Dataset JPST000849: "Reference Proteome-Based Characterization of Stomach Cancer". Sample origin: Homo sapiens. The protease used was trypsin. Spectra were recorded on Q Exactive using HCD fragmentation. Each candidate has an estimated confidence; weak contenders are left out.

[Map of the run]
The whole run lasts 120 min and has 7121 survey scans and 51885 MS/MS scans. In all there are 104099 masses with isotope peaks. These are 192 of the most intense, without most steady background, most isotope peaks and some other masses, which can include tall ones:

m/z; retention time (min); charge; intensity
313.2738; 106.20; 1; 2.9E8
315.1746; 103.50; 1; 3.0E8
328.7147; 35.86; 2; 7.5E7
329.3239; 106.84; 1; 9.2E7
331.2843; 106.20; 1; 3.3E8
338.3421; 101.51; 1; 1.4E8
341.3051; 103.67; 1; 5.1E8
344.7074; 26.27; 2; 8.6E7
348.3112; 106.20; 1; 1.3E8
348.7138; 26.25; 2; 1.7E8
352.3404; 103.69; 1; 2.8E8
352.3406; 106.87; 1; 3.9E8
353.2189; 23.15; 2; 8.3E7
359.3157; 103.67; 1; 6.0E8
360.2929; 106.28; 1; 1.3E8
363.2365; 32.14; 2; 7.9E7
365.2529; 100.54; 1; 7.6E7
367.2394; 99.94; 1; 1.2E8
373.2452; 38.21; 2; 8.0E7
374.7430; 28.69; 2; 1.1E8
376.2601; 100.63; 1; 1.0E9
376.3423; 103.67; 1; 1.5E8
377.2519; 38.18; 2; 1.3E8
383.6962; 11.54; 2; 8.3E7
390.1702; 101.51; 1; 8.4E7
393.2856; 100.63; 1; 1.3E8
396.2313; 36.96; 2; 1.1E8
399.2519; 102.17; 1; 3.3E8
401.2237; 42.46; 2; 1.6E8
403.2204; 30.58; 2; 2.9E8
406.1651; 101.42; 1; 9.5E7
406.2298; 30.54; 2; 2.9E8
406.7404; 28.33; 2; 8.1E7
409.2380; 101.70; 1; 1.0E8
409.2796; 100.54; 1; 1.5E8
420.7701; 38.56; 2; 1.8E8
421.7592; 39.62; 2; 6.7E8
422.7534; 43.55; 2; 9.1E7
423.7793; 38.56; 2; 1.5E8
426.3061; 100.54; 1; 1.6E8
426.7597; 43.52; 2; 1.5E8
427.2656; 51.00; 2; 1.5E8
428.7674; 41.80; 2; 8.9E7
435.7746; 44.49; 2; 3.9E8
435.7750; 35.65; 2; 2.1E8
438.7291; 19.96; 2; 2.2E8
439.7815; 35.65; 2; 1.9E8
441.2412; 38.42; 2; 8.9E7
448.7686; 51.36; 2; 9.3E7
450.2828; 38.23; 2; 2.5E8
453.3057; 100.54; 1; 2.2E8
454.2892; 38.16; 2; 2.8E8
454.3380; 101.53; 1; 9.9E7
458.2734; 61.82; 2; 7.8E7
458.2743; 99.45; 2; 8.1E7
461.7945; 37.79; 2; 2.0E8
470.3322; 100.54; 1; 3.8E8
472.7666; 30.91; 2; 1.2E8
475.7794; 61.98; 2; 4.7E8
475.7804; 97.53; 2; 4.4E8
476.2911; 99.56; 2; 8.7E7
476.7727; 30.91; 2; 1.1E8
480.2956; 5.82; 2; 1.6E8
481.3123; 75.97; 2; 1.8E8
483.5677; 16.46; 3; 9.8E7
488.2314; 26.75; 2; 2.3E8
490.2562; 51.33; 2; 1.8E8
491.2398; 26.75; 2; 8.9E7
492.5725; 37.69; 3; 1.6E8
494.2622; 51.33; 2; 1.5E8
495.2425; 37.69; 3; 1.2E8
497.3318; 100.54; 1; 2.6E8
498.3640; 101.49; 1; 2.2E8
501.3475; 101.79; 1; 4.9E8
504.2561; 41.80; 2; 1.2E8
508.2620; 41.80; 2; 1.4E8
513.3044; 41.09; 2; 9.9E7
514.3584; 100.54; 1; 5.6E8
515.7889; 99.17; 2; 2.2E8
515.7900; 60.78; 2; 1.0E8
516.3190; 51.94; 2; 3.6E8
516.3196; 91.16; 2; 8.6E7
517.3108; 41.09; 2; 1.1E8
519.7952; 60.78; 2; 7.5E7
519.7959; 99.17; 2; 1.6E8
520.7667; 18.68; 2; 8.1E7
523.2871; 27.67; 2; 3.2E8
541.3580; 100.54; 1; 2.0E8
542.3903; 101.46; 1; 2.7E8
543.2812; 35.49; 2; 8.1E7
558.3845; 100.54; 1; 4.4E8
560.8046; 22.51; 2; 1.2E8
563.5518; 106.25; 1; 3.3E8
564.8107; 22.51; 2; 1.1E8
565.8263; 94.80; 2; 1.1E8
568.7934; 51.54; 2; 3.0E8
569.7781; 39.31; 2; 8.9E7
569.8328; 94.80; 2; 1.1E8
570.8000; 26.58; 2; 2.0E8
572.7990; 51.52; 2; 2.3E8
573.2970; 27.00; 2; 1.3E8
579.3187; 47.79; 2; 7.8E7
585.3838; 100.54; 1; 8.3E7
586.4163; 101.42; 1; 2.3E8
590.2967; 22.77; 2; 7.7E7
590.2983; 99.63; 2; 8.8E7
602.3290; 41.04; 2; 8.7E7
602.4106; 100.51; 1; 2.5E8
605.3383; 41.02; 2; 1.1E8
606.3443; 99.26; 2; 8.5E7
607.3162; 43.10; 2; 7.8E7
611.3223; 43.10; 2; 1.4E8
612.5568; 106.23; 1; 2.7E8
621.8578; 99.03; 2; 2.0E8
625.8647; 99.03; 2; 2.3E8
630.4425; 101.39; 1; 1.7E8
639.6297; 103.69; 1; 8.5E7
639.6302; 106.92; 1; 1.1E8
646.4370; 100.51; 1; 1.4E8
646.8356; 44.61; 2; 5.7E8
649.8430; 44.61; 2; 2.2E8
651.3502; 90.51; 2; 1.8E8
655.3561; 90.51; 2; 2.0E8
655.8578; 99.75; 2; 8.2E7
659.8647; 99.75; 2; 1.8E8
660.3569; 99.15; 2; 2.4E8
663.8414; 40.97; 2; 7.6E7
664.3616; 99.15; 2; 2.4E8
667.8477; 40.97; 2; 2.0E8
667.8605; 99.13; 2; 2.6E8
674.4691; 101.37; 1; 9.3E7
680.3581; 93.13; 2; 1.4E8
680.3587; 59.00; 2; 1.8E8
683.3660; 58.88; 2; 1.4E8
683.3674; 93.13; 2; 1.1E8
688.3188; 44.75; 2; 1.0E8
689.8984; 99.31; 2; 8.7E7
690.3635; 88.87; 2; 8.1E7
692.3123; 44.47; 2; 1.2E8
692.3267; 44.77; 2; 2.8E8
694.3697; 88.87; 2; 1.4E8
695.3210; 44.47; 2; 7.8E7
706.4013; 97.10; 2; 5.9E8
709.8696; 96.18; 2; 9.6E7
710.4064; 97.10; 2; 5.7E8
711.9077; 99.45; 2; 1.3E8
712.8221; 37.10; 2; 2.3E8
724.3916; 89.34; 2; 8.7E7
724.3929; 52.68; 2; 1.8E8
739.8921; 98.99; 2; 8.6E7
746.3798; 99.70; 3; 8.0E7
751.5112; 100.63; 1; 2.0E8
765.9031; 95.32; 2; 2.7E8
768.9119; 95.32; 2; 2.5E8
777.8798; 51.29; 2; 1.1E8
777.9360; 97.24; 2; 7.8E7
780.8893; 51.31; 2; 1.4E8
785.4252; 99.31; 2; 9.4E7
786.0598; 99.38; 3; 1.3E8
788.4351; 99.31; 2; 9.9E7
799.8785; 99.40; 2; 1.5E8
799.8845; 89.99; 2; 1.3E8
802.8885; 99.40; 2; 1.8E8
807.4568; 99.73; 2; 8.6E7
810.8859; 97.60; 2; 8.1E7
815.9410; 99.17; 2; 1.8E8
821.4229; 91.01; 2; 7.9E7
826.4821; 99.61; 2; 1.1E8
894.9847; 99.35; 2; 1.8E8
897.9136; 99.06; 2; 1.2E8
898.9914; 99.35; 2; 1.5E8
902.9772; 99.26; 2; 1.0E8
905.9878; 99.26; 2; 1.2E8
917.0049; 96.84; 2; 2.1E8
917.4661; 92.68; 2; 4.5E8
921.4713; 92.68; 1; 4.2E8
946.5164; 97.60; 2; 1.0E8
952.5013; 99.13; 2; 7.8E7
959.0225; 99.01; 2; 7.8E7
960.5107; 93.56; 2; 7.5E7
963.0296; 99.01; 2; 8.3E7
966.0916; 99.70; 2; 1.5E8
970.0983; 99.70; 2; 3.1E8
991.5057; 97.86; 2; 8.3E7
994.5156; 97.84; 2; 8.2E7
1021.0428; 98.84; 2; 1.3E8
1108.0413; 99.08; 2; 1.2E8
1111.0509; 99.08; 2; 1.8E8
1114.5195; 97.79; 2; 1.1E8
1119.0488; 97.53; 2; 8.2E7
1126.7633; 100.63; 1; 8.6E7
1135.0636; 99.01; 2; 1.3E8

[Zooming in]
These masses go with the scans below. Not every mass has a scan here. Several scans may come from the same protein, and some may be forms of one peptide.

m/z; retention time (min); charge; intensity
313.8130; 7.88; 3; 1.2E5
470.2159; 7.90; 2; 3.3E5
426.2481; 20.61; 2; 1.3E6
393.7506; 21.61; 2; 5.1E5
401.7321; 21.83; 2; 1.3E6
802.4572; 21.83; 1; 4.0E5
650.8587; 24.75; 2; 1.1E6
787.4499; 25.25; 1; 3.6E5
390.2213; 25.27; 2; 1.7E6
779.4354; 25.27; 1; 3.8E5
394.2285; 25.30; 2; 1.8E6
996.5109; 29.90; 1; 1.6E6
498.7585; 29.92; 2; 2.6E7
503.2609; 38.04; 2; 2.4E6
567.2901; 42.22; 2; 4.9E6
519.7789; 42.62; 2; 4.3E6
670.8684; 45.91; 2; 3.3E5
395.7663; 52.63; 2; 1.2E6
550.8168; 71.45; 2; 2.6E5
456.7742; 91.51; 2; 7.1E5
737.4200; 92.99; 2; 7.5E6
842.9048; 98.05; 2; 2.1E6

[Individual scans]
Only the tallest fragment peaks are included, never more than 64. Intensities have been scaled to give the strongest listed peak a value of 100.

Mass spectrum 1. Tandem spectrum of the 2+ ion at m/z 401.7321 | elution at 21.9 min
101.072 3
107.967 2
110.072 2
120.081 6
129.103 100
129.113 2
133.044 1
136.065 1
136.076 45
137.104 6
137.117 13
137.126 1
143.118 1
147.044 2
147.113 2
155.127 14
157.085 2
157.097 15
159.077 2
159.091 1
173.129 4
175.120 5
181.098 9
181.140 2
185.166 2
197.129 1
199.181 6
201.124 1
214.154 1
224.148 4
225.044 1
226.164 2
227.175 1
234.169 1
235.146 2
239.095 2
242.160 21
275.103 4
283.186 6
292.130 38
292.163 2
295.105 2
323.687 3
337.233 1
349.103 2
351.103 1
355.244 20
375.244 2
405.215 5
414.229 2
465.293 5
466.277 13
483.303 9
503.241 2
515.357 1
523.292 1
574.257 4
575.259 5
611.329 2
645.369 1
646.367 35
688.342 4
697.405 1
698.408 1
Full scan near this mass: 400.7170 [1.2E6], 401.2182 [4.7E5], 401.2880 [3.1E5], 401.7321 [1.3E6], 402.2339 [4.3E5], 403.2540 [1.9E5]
Explained peaks: 155.127 = y1, 242.160 = y2, 355.244 = y3, 483.303 = y4, 646.367 = y5, 323.687 = y5^2+, 157.097 = b2, 137.117 = y1-H2O, 224.148 = y2-H2O, 337.233 = y3-H2O, 465.293 = y4-H2O, 466.277 = y4-NH3, 129.103 = a2, 292.163 = a3, 173.129 = internal IS-CO, 201.124 = internal IS, 292.130 = internal YQ, 405.215 = internal YQI, 101.072 = Q immonium, 136.076 = Y immonium
Potential peptides: {"GVYQISK[+8.0142]": "very high, 99%"}
Source protein: Echinoderm microtubule-associated protein-like 4 (EML4, Q9HC35)

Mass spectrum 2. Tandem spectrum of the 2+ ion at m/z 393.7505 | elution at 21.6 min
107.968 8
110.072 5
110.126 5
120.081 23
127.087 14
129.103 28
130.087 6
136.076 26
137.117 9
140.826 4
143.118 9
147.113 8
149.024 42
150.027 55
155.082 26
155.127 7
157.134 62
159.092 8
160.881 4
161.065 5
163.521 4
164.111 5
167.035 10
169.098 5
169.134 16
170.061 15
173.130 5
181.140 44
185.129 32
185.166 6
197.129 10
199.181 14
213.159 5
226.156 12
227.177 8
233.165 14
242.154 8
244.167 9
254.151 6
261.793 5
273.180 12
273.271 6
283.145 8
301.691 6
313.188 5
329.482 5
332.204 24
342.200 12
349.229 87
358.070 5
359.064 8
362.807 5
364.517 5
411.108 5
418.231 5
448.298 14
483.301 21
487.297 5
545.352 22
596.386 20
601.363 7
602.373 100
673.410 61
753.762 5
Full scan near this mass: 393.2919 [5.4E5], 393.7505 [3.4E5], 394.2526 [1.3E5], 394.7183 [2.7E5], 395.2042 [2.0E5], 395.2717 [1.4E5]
Explained peaks: 181.140 = y1, 349.229 = y3, 448.298 = y4, 545.352 = y5, 273.180 = y5^2+, 602.373 = y6, 301.691 = y6^2+, 673.410 = y7, 185.129 = b2, 164.111 = y1-NH3, 332.204 = y3-NH3, 157.134 = a2, 127.087 = internal GP-CO, 155.082 = internal GP, 169.098 = internal PA, 169.134 = internal PV-CO, 197.129 = internal PV, 254.151 = internal GPV
Potential peptides: {"LAGPVPAR[+6.0201]": "very high, 99%"}
Source protein: Dynein axonemal assembly factor 5 (DNAAF5, Q86Y56)

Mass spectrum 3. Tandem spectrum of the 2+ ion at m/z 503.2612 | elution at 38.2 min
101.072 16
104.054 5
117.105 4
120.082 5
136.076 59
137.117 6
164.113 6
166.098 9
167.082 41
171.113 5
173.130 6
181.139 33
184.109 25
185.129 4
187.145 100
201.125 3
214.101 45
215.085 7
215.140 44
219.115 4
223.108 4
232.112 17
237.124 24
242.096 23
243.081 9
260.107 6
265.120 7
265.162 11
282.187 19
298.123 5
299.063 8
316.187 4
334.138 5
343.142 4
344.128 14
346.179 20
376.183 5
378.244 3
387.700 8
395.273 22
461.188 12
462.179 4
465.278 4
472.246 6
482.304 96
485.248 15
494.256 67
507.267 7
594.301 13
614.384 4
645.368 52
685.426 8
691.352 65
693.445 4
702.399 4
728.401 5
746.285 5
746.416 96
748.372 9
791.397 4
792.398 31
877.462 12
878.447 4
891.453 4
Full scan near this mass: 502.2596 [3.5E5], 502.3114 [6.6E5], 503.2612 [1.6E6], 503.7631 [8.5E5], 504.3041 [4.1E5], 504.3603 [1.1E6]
Explained peaks: 181.139 = y1, 282.187 = y2, 395.273 = y3, 482.304 = y4, 645.368 = y5, 746.416 = y6, 877.462 = y7, 260.107 = b2, 164.113 = y1-NH3, 265.162 = y2-NH3, 378.244 = y3-NH3, 465.278 = y4-NH3, 728.401 = y6-H2O, 242.096 = b2-H2O, 243.081 = b2-NH3, 343.142 = b3-H2O, 344.128 = b3-NH3, 101.072 = a1, 232.112 = a2, 494.256 = parent-H2O^2+, 173.130 = internal SL-CO, 187.145 = internal LT-CO, 201.125 = internal SL, 215.140 = internal LT, 237.124 = internal TY-CO, 265.120 = internal TY, 104.054 = M immonium, 136.076 = Y immonium
Potential peptides: {"QMTYSLTR[+6.0201]": "very high, 99%"}
Source protein: Mitochondrial dicarboxylate carrier (SLC25A10, Q9UBX3)

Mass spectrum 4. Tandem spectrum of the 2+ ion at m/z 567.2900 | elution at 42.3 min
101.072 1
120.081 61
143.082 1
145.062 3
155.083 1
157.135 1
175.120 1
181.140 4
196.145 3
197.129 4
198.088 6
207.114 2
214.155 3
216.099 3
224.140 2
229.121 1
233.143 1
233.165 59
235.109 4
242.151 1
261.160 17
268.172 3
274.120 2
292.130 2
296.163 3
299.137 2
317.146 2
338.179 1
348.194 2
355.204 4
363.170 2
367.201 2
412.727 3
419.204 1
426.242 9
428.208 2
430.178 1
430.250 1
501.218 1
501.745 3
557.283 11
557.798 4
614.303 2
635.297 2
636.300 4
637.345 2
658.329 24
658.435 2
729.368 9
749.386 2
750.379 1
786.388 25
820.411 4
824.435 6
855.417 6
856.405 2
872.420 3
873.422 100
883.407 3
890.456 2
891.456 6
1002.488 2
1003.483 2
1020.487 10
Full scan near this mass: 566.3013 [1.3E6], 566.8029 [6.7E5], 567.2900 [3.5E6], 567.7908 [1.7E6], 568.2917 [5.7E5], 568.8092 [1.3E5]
Explained peaks: 181.140 = y1, 268.172 = y2, 355.204 = y3, 426.242 = y4, 557.283 = y5, 658.329 = y6, 729.368 = y7, 786.388 = y8, 873.422 = y9, 1020.487 = y10, 261.160 = b2, 348.194 = b3, 338.179 = y3-NH3, 855.417 = y9-H2O, 428.208 = y9-H2O^2+, 1002.488 = y10-H2O, 501.745 = y10-H2O^2+, 233.165 = a2, 145.062 = internal SG, 198.088 = internal SGA-H2O, 207.114 = internal FS-CO, 216.099 = internal SGA, 235.109 = internal FS, 274.120 = internal FSG-H2O, 292.130 = internal FSG, 317.146 = internal SGAT, 363.170 = internal FSGA, 120.081 = F immonium, 1003.483 = y10-H2O iso1
Potential peptides: {"LFSGATMASSR[+6.0201]": "very high, 99%"}
Source protein: Mitochondrial dicarboxylate carrier (SLC25A10, Q9UBX3)

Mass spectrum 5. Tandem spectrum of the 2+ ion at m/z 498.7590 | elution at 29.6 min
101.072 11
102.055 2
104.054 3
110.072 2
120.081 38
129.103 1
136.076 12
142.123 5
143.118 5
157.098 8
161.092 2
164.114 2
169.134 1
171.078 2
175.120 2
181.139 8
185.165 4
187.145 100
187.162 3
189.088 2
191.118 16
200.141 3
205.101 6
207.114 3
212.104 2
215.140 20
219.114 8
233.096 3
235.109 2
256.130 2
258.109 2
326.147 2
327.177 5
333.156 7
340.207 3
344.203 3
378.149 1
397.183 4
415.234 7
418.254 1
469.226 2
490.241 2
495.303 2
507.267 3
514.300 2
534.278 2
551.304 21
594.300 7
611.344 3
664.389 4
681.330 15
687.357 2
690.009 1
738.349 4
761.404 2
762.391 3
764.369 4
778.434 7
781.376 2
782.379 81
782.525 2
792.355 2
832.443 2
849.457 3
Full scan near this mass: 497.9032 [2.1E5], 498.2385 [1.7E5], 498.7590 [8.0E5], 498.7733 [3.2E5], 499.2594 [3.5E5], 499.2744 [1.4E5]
Explained peaks: 181.139 = y1, 344.203 = y2, 507.267 = y3, 594.300 = y4, 681.330 = y5, 782.379 = y6, 215.140 = b2, 164.114 = y1-NH3, 327.177 = y2-NH3, 764.369 = y6-H2O, 187.145 = a2, 161.092 = internal TS-CO, 171.078 = internal TS-H2O, 189.088 = internal TS, 136.076 = Y immonium
Potential peptides: {"TITSSYYR[+6.0201]": "very high, 99%"}
Source protein: Ras-related protein Rab-1B (RAB1B, Q9H0U4) (or a close relative)

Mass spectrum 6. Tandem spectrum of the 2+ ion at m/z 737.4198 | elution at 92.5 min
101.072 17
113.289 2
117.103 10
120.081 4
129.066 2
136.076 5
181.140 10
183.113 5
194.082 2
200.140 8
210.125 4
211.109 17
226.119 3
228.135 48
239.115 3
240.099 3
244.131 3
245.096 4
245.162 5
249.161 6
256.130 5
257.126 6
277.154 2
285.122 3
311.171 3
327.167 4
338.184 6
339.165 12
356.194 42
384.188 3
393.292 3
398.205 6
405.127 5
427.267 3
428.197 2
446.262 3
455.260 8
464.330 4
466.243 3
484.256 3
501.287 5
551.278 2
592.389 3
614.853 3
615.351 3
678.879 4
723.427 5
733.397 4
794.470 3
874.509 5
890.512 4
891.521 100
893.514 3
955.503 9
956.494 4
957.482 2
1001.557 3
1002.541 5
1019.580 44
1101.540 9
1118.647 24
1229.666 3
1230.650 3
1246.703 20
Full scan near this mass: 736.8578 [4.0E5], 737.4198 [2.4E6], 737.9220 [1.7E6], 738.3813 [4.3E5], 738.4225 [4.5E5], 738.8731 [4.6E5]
Explained peaks: 181.140 = y1, 393.292 = y3, 464.330 = y4, 592.389 = y5, 723.427 = y6, 794.470 = y7, 891.521 = y8, 446.262 = y8^2+, 1019.580 = y9, 1118.647 = y10, 1246.703 = y11, 228.135 = b2, 356.194 = b3, 455.260 = b4, 1002.541 = y9-NH3, 210.125 = b2-H2O, 211.109 = b2-NH3, 338.184 = b3-H2O, 339.165 = b3-NH3, 733.397 = b7-H2O, 200.140 = a2, 427.267 = a4, 226.119 = internal QP, 257.126 = internal QQ, 428.197 = internal QPAM, 484.256 = internal QQVQ, 101.072 = Q immonium
Potential peptides: {"VQQVQPAMQAVIR[+6.0201]": "very high, 99%"}
Source protein: Protein Niban 2 (NIBAN2, Q96TA1)

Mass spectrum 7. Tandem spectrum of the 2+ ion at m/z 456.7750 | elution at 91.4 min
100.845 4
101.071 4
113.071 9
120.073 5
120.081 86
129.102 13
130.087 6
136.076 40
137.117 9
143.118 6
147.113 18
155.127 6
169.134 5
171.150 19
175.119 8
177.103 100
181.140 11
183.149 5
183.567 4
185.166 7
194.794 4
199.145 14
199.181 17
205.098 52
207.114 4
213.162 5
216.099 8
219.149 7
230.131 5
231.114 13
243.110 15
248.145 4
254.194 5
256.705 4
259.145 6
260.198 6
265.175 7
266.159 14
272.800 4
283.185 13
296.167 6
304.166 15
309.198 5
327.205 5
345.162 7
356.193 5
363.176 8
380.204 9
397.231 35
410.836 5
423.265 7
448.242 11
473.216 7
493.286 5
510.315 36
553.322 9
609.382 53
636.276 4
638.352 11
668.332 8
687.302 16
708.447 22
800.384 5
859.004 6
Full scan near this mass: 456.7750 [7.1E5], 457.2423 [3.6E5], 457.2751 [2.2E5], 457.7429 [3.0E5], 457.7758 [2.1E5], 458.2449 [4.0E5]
Explained peaks: 155.127 = y1, 283.185 = y2, 397.231 = y3, 510.315 = y4, 609.382 = y5, 708.447 = y6, 205.098 = b2, 304.166 = b3, 137.117 = y1-H2O, 265.175 = y2-H2O, 266.159 = y2-NH3, 380.204 = y3-NH3, 493.286 = y4-NH3, 177.103 = a2, 171.150 = internal VV-CO, 185.166 = internal VI-CO, 199.145 = internal VV, 213.162 = internal VI, 243.110 = internal NQ, 327.205 = internal VIN, 356.193 = internal INQ, 101.071 = Q immonium, 120.081 = F immonium
Potential peptides: {"GFVVINQK[+8.0142]": "very high, 99%"}
Source protein: T-complex protein 1 subunit zeta (CCT6A, P40227) (or a close relative)

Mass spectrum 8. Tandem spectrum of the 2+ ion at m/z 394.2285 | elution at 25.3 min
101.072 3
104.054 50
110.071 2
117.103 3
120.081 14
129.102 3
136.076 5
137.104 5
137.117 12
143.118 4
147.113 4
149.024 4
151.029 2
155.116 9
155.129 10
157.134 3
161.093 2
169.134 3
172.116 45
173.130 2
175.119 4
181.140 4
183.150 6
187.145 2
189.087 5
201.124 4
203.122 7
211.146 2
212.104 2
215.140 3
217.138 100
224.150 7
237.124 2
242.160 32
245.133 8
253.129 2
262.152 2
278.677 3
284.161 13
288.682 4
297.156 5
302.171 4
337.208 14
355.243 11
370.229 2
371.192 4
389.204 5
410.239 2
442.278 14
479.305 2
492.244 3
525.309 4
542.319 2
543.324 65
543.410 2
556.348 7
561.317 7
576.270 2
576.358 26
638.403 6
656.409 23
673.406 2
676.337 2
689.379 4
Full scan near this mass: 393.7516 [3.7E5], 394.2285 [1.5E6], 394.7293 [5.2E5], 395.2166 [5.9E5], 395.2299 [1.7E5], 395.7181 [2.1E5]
Explained peaks: 155.129 = y1, 242.160 = y2, 355.243 = y3, 442.278 = y4, 543.324 = y5, 656.409 = y6, 245.133 = b2, 137.117 = y1-H2O, 224.150 = y2-H2O, 525.309 = y5-H2O, 638.403 = y6-H2O, 217.138 = a2, 161.093 = internal TS-CO, 173.130 = internal SL-CO, 187.145 = internal IT-CO, 189.087 = internal TS, 201.124 = internal SL, 215.140 = internal IT, 284.161 = internal ITS-H2O, 302.171 = internal ITS, 389.204 = internal TSLS, 104.054 = M immonium
Potential peptides: {"MITSLSK[+8.0142]": "very high, 99%"}
Source protein: DNA replication licensing factor MCM2 (MCM2, P49736)

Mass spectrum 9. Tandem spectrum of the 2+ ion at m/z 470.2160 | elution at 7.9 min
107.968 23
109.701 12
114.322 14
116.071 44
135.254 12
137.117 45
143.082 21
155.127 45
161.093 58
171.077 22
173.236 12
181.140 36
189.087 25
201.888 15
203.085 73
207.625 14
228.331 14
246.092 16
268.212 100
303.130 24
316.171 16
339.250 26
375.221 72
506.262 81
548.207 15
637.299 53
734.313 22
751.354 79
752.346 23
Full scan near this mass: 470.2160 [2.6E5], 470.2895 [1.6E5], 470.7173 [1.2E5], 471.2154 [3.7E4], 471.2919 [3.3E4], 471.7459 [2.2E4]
Explained peaks: 181.140 = y1, 375.221 = y3, 506.262 = y4, 637.299 = y5, 751.354 = y6, 189.087 = b2, 303.130 = b3, 734.313 = y6-NH3, 171.077 = b2-H2O, 161.093 = a2, 246.092 = internal NM
Potential peptides: {"STNMMGHR[+6.0201]": "very high, 99%"}
Source protein: Translocation protein SEC62 (SEC62, Q99442)

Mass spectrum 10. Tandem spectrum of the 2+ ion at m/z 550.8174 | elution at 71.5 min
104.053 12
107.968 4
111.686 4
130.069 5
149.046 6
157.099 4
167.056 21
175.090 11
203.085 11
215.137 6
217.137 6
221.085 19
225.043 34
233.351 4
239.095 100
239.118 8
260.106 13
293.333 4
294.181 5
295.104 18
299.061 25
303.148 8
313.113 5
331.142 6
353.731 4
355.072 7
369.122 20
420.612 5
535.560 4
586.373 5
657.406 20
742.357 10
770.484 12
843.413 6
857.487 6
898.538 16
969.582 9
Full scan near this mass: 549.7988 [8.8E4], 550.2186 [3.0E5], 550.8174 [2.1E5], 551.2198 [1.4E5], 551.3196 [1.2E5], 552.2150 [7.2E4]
Explained peaks: 586.373 = y5, 657.406 = y6, 770.484 = y7, 898.538 = y9, 969.582 = y10, 203.085 = b2, 260.106 = b3, 331.142 = b4, 175.090 = a2, 303.148 = a4, 104.053 = M immonium
Potential peptides: {"MAGAIAQGLIR": "very high, 99%"}
Source protein: Pyrroline-5-carboxylate reductase 3 (PYCR3, Q53H96)

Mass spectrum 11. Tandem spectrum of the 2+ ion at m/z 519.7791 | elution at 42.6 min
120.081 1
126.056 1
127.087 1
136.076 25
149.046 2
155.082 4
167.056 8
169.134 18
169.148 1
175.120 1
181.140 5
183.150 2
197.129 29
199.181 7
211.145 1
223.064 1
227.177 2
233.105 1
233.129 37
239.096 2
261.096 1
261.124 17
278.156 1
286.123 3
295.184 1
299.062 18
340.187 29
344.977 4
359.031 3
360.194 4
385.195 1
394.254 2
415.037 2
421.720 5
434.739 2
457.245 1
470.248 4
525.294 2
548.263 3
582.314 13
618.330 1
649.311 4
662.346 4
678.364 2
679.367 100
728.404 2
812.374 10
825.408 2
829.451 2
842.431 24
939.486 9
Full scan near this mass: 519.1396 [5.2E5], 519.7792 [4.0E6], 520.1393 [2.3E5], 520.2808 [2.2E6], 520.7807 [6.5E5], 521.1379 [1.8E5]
Explained peaks: 181.140 = y1, 295.184 = y2, 394.254 = y3, 525.294 = y4, 582.314 = y5, 679.367 = y6, 340.187 = y6^2+, 842.431 = y7, 421.720 = y7^2+, 939.486 = y8, 470.248 = y8^2+, 197.129 = b2, 360.194 = b3, 457.245 = b4, 278.156 = y2-NH3, 662.346 = y6-NH3, 825.408 = y7-NH3, 169.134 = a2, 127.087 = internal PG-CO, 155.082 = internal PG, 233.129 = internal PY-CO, 261.124 = internal PY, 286.123 = internal PGM, 385.195 = internal PGMV, 136.076 = Y immonium
Potential peptides: {"VPYPGMVNR[+6.0201]": "very high, 99%"}
Source protein: Tyrosine-protein kinase Yes (YES1, P07947) (or a close relative)

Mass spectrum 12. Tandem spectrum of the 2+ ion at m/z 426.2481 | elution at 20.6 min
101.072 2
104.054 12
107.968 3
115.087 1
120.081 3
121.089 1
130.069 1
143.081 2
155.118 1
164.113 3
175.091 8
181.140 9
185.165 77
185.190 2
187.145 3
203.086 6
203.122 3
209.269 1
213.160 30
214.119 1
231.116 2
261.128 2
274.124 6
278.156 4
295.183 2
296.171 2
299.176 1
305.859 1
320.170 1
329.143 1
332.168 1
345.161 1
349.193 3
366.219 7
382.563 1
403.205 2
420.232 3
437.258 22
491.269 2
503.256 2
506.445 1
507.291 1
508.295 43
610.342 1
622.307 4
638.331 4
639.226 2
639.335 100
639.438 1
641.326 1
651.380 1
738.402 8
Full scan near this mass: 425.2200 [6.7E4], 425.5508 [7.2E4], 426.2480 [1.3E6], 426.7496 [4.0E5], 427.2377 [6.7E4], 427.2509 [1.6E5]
Explained peaks: 181.140 = y1, 295.183 = y2, 366.219 = y3, 437.258 = y4, 508.295 = y5, 639.335 = y6, 320.170 = y6^2+, 738.402 = y7, 213.160 = b2, 164.113 = y1-NH3, 278.156 = y2-NH3, 349.193 = y3-NH3, 420.232 = y4-NH3, 491.269 = y5-NH3, 622.307 = y6-NH3, 185.165 = a2, 115.087 = internal AA-CO, 143.081 = internal AA, 175.091 = internal MA-CO, 203.086 = internal MA, 203.122 = internal VM-CO, 214.119 = internal AAA, 231.116 = internal VM, 274.124 = internal MAA, 345.161 = internal MAAA, 104.054 = M immonium
Potential peptides: {"LVMAAANR[+6.0201]": "very high, 99%"}
Source protein: Trifunctional enzyme subunit beta, mitochondrial (HADHB, P55084)

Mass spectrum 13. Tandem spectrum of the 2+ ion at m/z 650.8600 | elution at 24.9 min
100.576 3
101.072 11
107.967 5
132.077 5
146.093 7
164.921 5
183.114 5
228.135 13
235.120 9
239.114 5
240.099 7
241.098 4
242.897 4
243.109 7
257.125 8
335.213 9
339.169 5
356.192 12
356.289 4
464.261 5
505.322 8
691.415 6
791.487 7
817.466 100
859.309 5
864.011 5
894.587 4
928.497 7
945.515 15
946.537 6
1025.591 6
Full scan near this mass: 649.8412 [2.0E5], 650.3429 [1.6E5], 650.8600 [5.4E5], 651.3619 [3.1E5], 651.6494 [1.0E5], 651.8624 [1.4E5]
Explained peaks: 335.213 = y3, 505.322 = y5, 817.466 = y8, 945.515 = y9, 228.135 = b2, 356.192 = b3, 928.497 = y9-NH3, 464.261 = y9-H2O^2+, 339.169 = b3-NH3, 243.109 = internal NQ, 257.125 = internal QQ, 101.072 = Q immonium
Potential peptides: {"LNQQPSQGLGPR[+6.0201]": "high, 85%"}
Source protein: Guanine nucleotide-binding protein-like 1 (GNL1, P36915)

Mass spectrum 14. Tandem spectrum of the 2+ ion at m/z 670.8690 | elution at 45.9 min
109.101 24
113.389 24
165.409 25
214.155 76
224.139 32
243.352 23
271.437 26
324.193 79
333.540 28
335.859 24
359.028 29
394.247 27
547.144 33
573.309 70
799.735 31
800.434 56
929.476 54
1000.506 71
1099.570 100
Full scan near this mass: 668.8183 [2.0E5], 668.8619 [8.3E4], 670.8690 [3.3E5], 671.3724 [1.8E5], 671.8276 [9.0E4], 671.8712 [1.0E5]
Explained peaks: 573.309 = y4, 800.434 = y6, 929.476 = y7, 1000.506 = y8, 1099.570 = y9, 224.139 = b2-H2O, 324.193 = b3-NH3, 394.247 = b4-H2O, 214.155 = a2
Potential peptides: {"QLVAEQVTYQR[+6.0201]": "very high, 99%"}
Source protein: DNA replication licensing factor MCM2 (MCM2, P49736)

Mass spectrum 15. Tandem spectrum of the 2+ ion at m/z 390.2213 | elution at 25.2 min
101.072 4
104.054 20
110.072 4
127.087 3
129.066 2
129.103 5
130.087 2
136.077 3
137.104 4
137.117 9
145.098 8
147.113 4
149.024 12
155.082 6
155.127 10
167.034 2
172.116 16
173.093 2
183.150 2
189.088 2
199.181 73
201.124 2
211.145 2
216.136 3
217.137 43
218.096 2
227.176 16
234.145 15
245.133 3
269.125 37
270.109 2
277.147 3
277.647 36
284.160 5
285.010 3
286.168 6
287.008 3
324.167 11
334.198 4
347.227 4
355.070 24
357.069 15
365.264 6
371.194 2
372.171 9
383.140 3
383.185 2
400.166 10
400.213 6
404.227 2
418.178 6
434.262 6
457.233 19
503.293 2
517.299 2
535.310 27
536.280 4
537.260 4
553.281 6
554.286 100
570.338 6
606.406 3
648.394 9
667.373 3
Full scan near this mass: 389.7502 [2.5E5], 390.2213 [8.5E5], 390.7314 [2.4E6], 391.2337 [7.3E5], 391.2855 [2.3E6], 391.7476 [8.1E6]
Against scan 8, the neutral mass is about 8.01 Da lighter. The peaks in common include that scan's b2. Moved by the same mass: scan 8's y1 to 147.113, y2 to 234.145, y3 to 347.227, y4 to 434.262, y5 to 535.310.
Explained peaks: 147.113 = y1, 234.145 = y2, 347.227 = y3, 434.262 = y4, 535.310 = y5, 648.394 = y6, 245.133 = b2, 129.103 = y1-H2O, 130.087 = y1-NH3, 216.136 = y2-H2O, 517.299 = y5-H2O, 217.137 = a2, 104.054 = M immonium
Potential peptides: {"MITSLSK": "very high, 99%"}
Source protein: DNA replication licensing factor MCM2 (MCM2, P49736)

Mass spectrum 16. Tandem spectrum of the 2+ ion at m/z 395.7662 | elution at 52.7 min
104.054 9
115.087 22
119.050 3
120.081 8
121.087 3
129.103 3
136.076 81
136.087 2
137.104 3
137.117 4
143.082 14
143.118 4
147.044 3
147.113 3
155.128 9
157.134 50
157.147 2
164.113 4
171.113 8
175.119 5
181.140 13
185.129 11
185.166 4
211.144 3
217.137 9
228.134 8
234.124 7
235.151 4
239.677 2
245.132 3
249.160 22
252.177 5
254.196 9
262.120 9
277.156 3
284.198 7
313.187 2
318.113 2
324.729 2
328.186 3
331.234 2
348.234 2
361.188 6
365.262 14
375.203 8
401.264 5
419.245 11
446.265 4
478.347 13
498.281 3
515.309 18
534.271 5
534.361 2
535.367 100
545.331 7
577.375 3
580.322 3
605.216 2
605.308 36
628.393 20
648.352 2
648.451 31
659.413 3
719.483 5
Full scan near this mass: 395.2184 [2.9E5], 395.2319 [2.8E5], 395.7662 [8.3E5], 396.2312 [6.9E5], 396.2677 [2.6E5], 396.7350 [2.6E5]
Explained peaks: 181.140 = y1, 252.177 = y2, 365.262 = y3, 478.347 = y4, 239.677 = y4^2+, 535.367 = y5, 648.451 = y6, 324.729 = y6^2+, 719.483 = y7, 143.082 = b2, 313.187 = b4, 164.113 = y1-NH3, 235.151 = y2-NH3, 348.234 = y3-NH3, 115.087 = a2, 284.198 = internal IGL
Potential peptides: {"AAIGLLAR[+6.0201]": "very high, 99%"}
Source protein: Adenine phosphoribosyltransferase (APRT, P07741)

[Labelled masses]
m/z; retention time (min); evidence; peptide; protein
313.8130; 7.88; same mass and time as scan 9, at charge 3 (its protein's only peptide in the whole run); STNMMGHR[+6.0201]; SEC62 (rests on one peptide)
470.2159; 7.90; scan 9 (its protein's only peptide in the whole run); STNMMGHR[+6.0201]; SEC62 (rests on one peptide)
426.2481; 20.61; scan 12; LVMAAANR[+6.0201]; HADHB
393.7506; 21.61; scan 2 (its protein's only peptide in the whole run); LAGPVPAR[+6.0201]; DNAAF5 (rests on one peptide)
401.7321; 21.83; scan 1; GVYQISK[+8.0142]; EML4
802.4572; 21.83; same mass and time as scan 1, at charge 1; GVYQISK[+8.0142]; EML4
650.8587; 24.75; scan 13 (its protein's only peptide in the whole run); LNQQPSQGLGPR[+6.0201]; GNL1 (rests on one peptide)
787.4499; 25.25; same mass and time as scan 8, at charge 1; MITSLSK[+8.0142]; MCM2
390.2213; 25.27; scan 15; MITSLSK; MCM2
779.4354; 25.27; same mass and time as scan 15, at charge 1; MITSLSK; MCM2
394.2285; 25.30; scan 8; MITSLSK[+8.0142]; MCM2
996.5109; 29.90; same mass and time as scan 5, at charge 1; TITSSYYR[+6.0201]; RAB1B (or a close relative)
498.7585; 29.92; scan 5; TITSSYYR[+6.0201]; RAB1B (or a close relative)
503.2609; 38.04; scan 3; QMTYSLTR[+6.0201]; SLC25A10
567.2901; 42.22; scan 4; LFSGATMASSR[+6.0201]; SLC25A10
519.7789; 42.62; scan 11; VPYPGMVNR[+6.0201]; YES1 (or a close relative)
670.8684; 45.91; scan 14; QLVAEQVTYQR[+6.0201]; MCM2
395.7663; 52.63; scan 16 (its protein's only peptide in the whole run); AAIGLLAR[+6.0201]; APRT (rests on one peptide)
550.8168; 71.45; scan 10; MAGAIAQGLIR; PYCR3
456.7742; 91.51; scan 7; GFVVINQK[+8.0142]; CCT6A (or a close relative)
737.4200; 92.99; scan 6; VQQVQPAMQAVIR[+6.0201]; NIBAN2
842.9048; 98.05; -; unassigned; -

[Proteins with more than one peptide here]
- Scans 3 and 4: 2 peptides of Mitochondrial dicarboxylate carrier (SLC25A10, Q9UBX3). These scans cover residues 71-78 and 160-170 of its 287 residues.
- Scans 8, 14 and 15: 2 peptides of DNA replication licensing factor MCM2 (MCM2, P49736). These scans cover residues 463-469 and 838-848 of its 904 residues.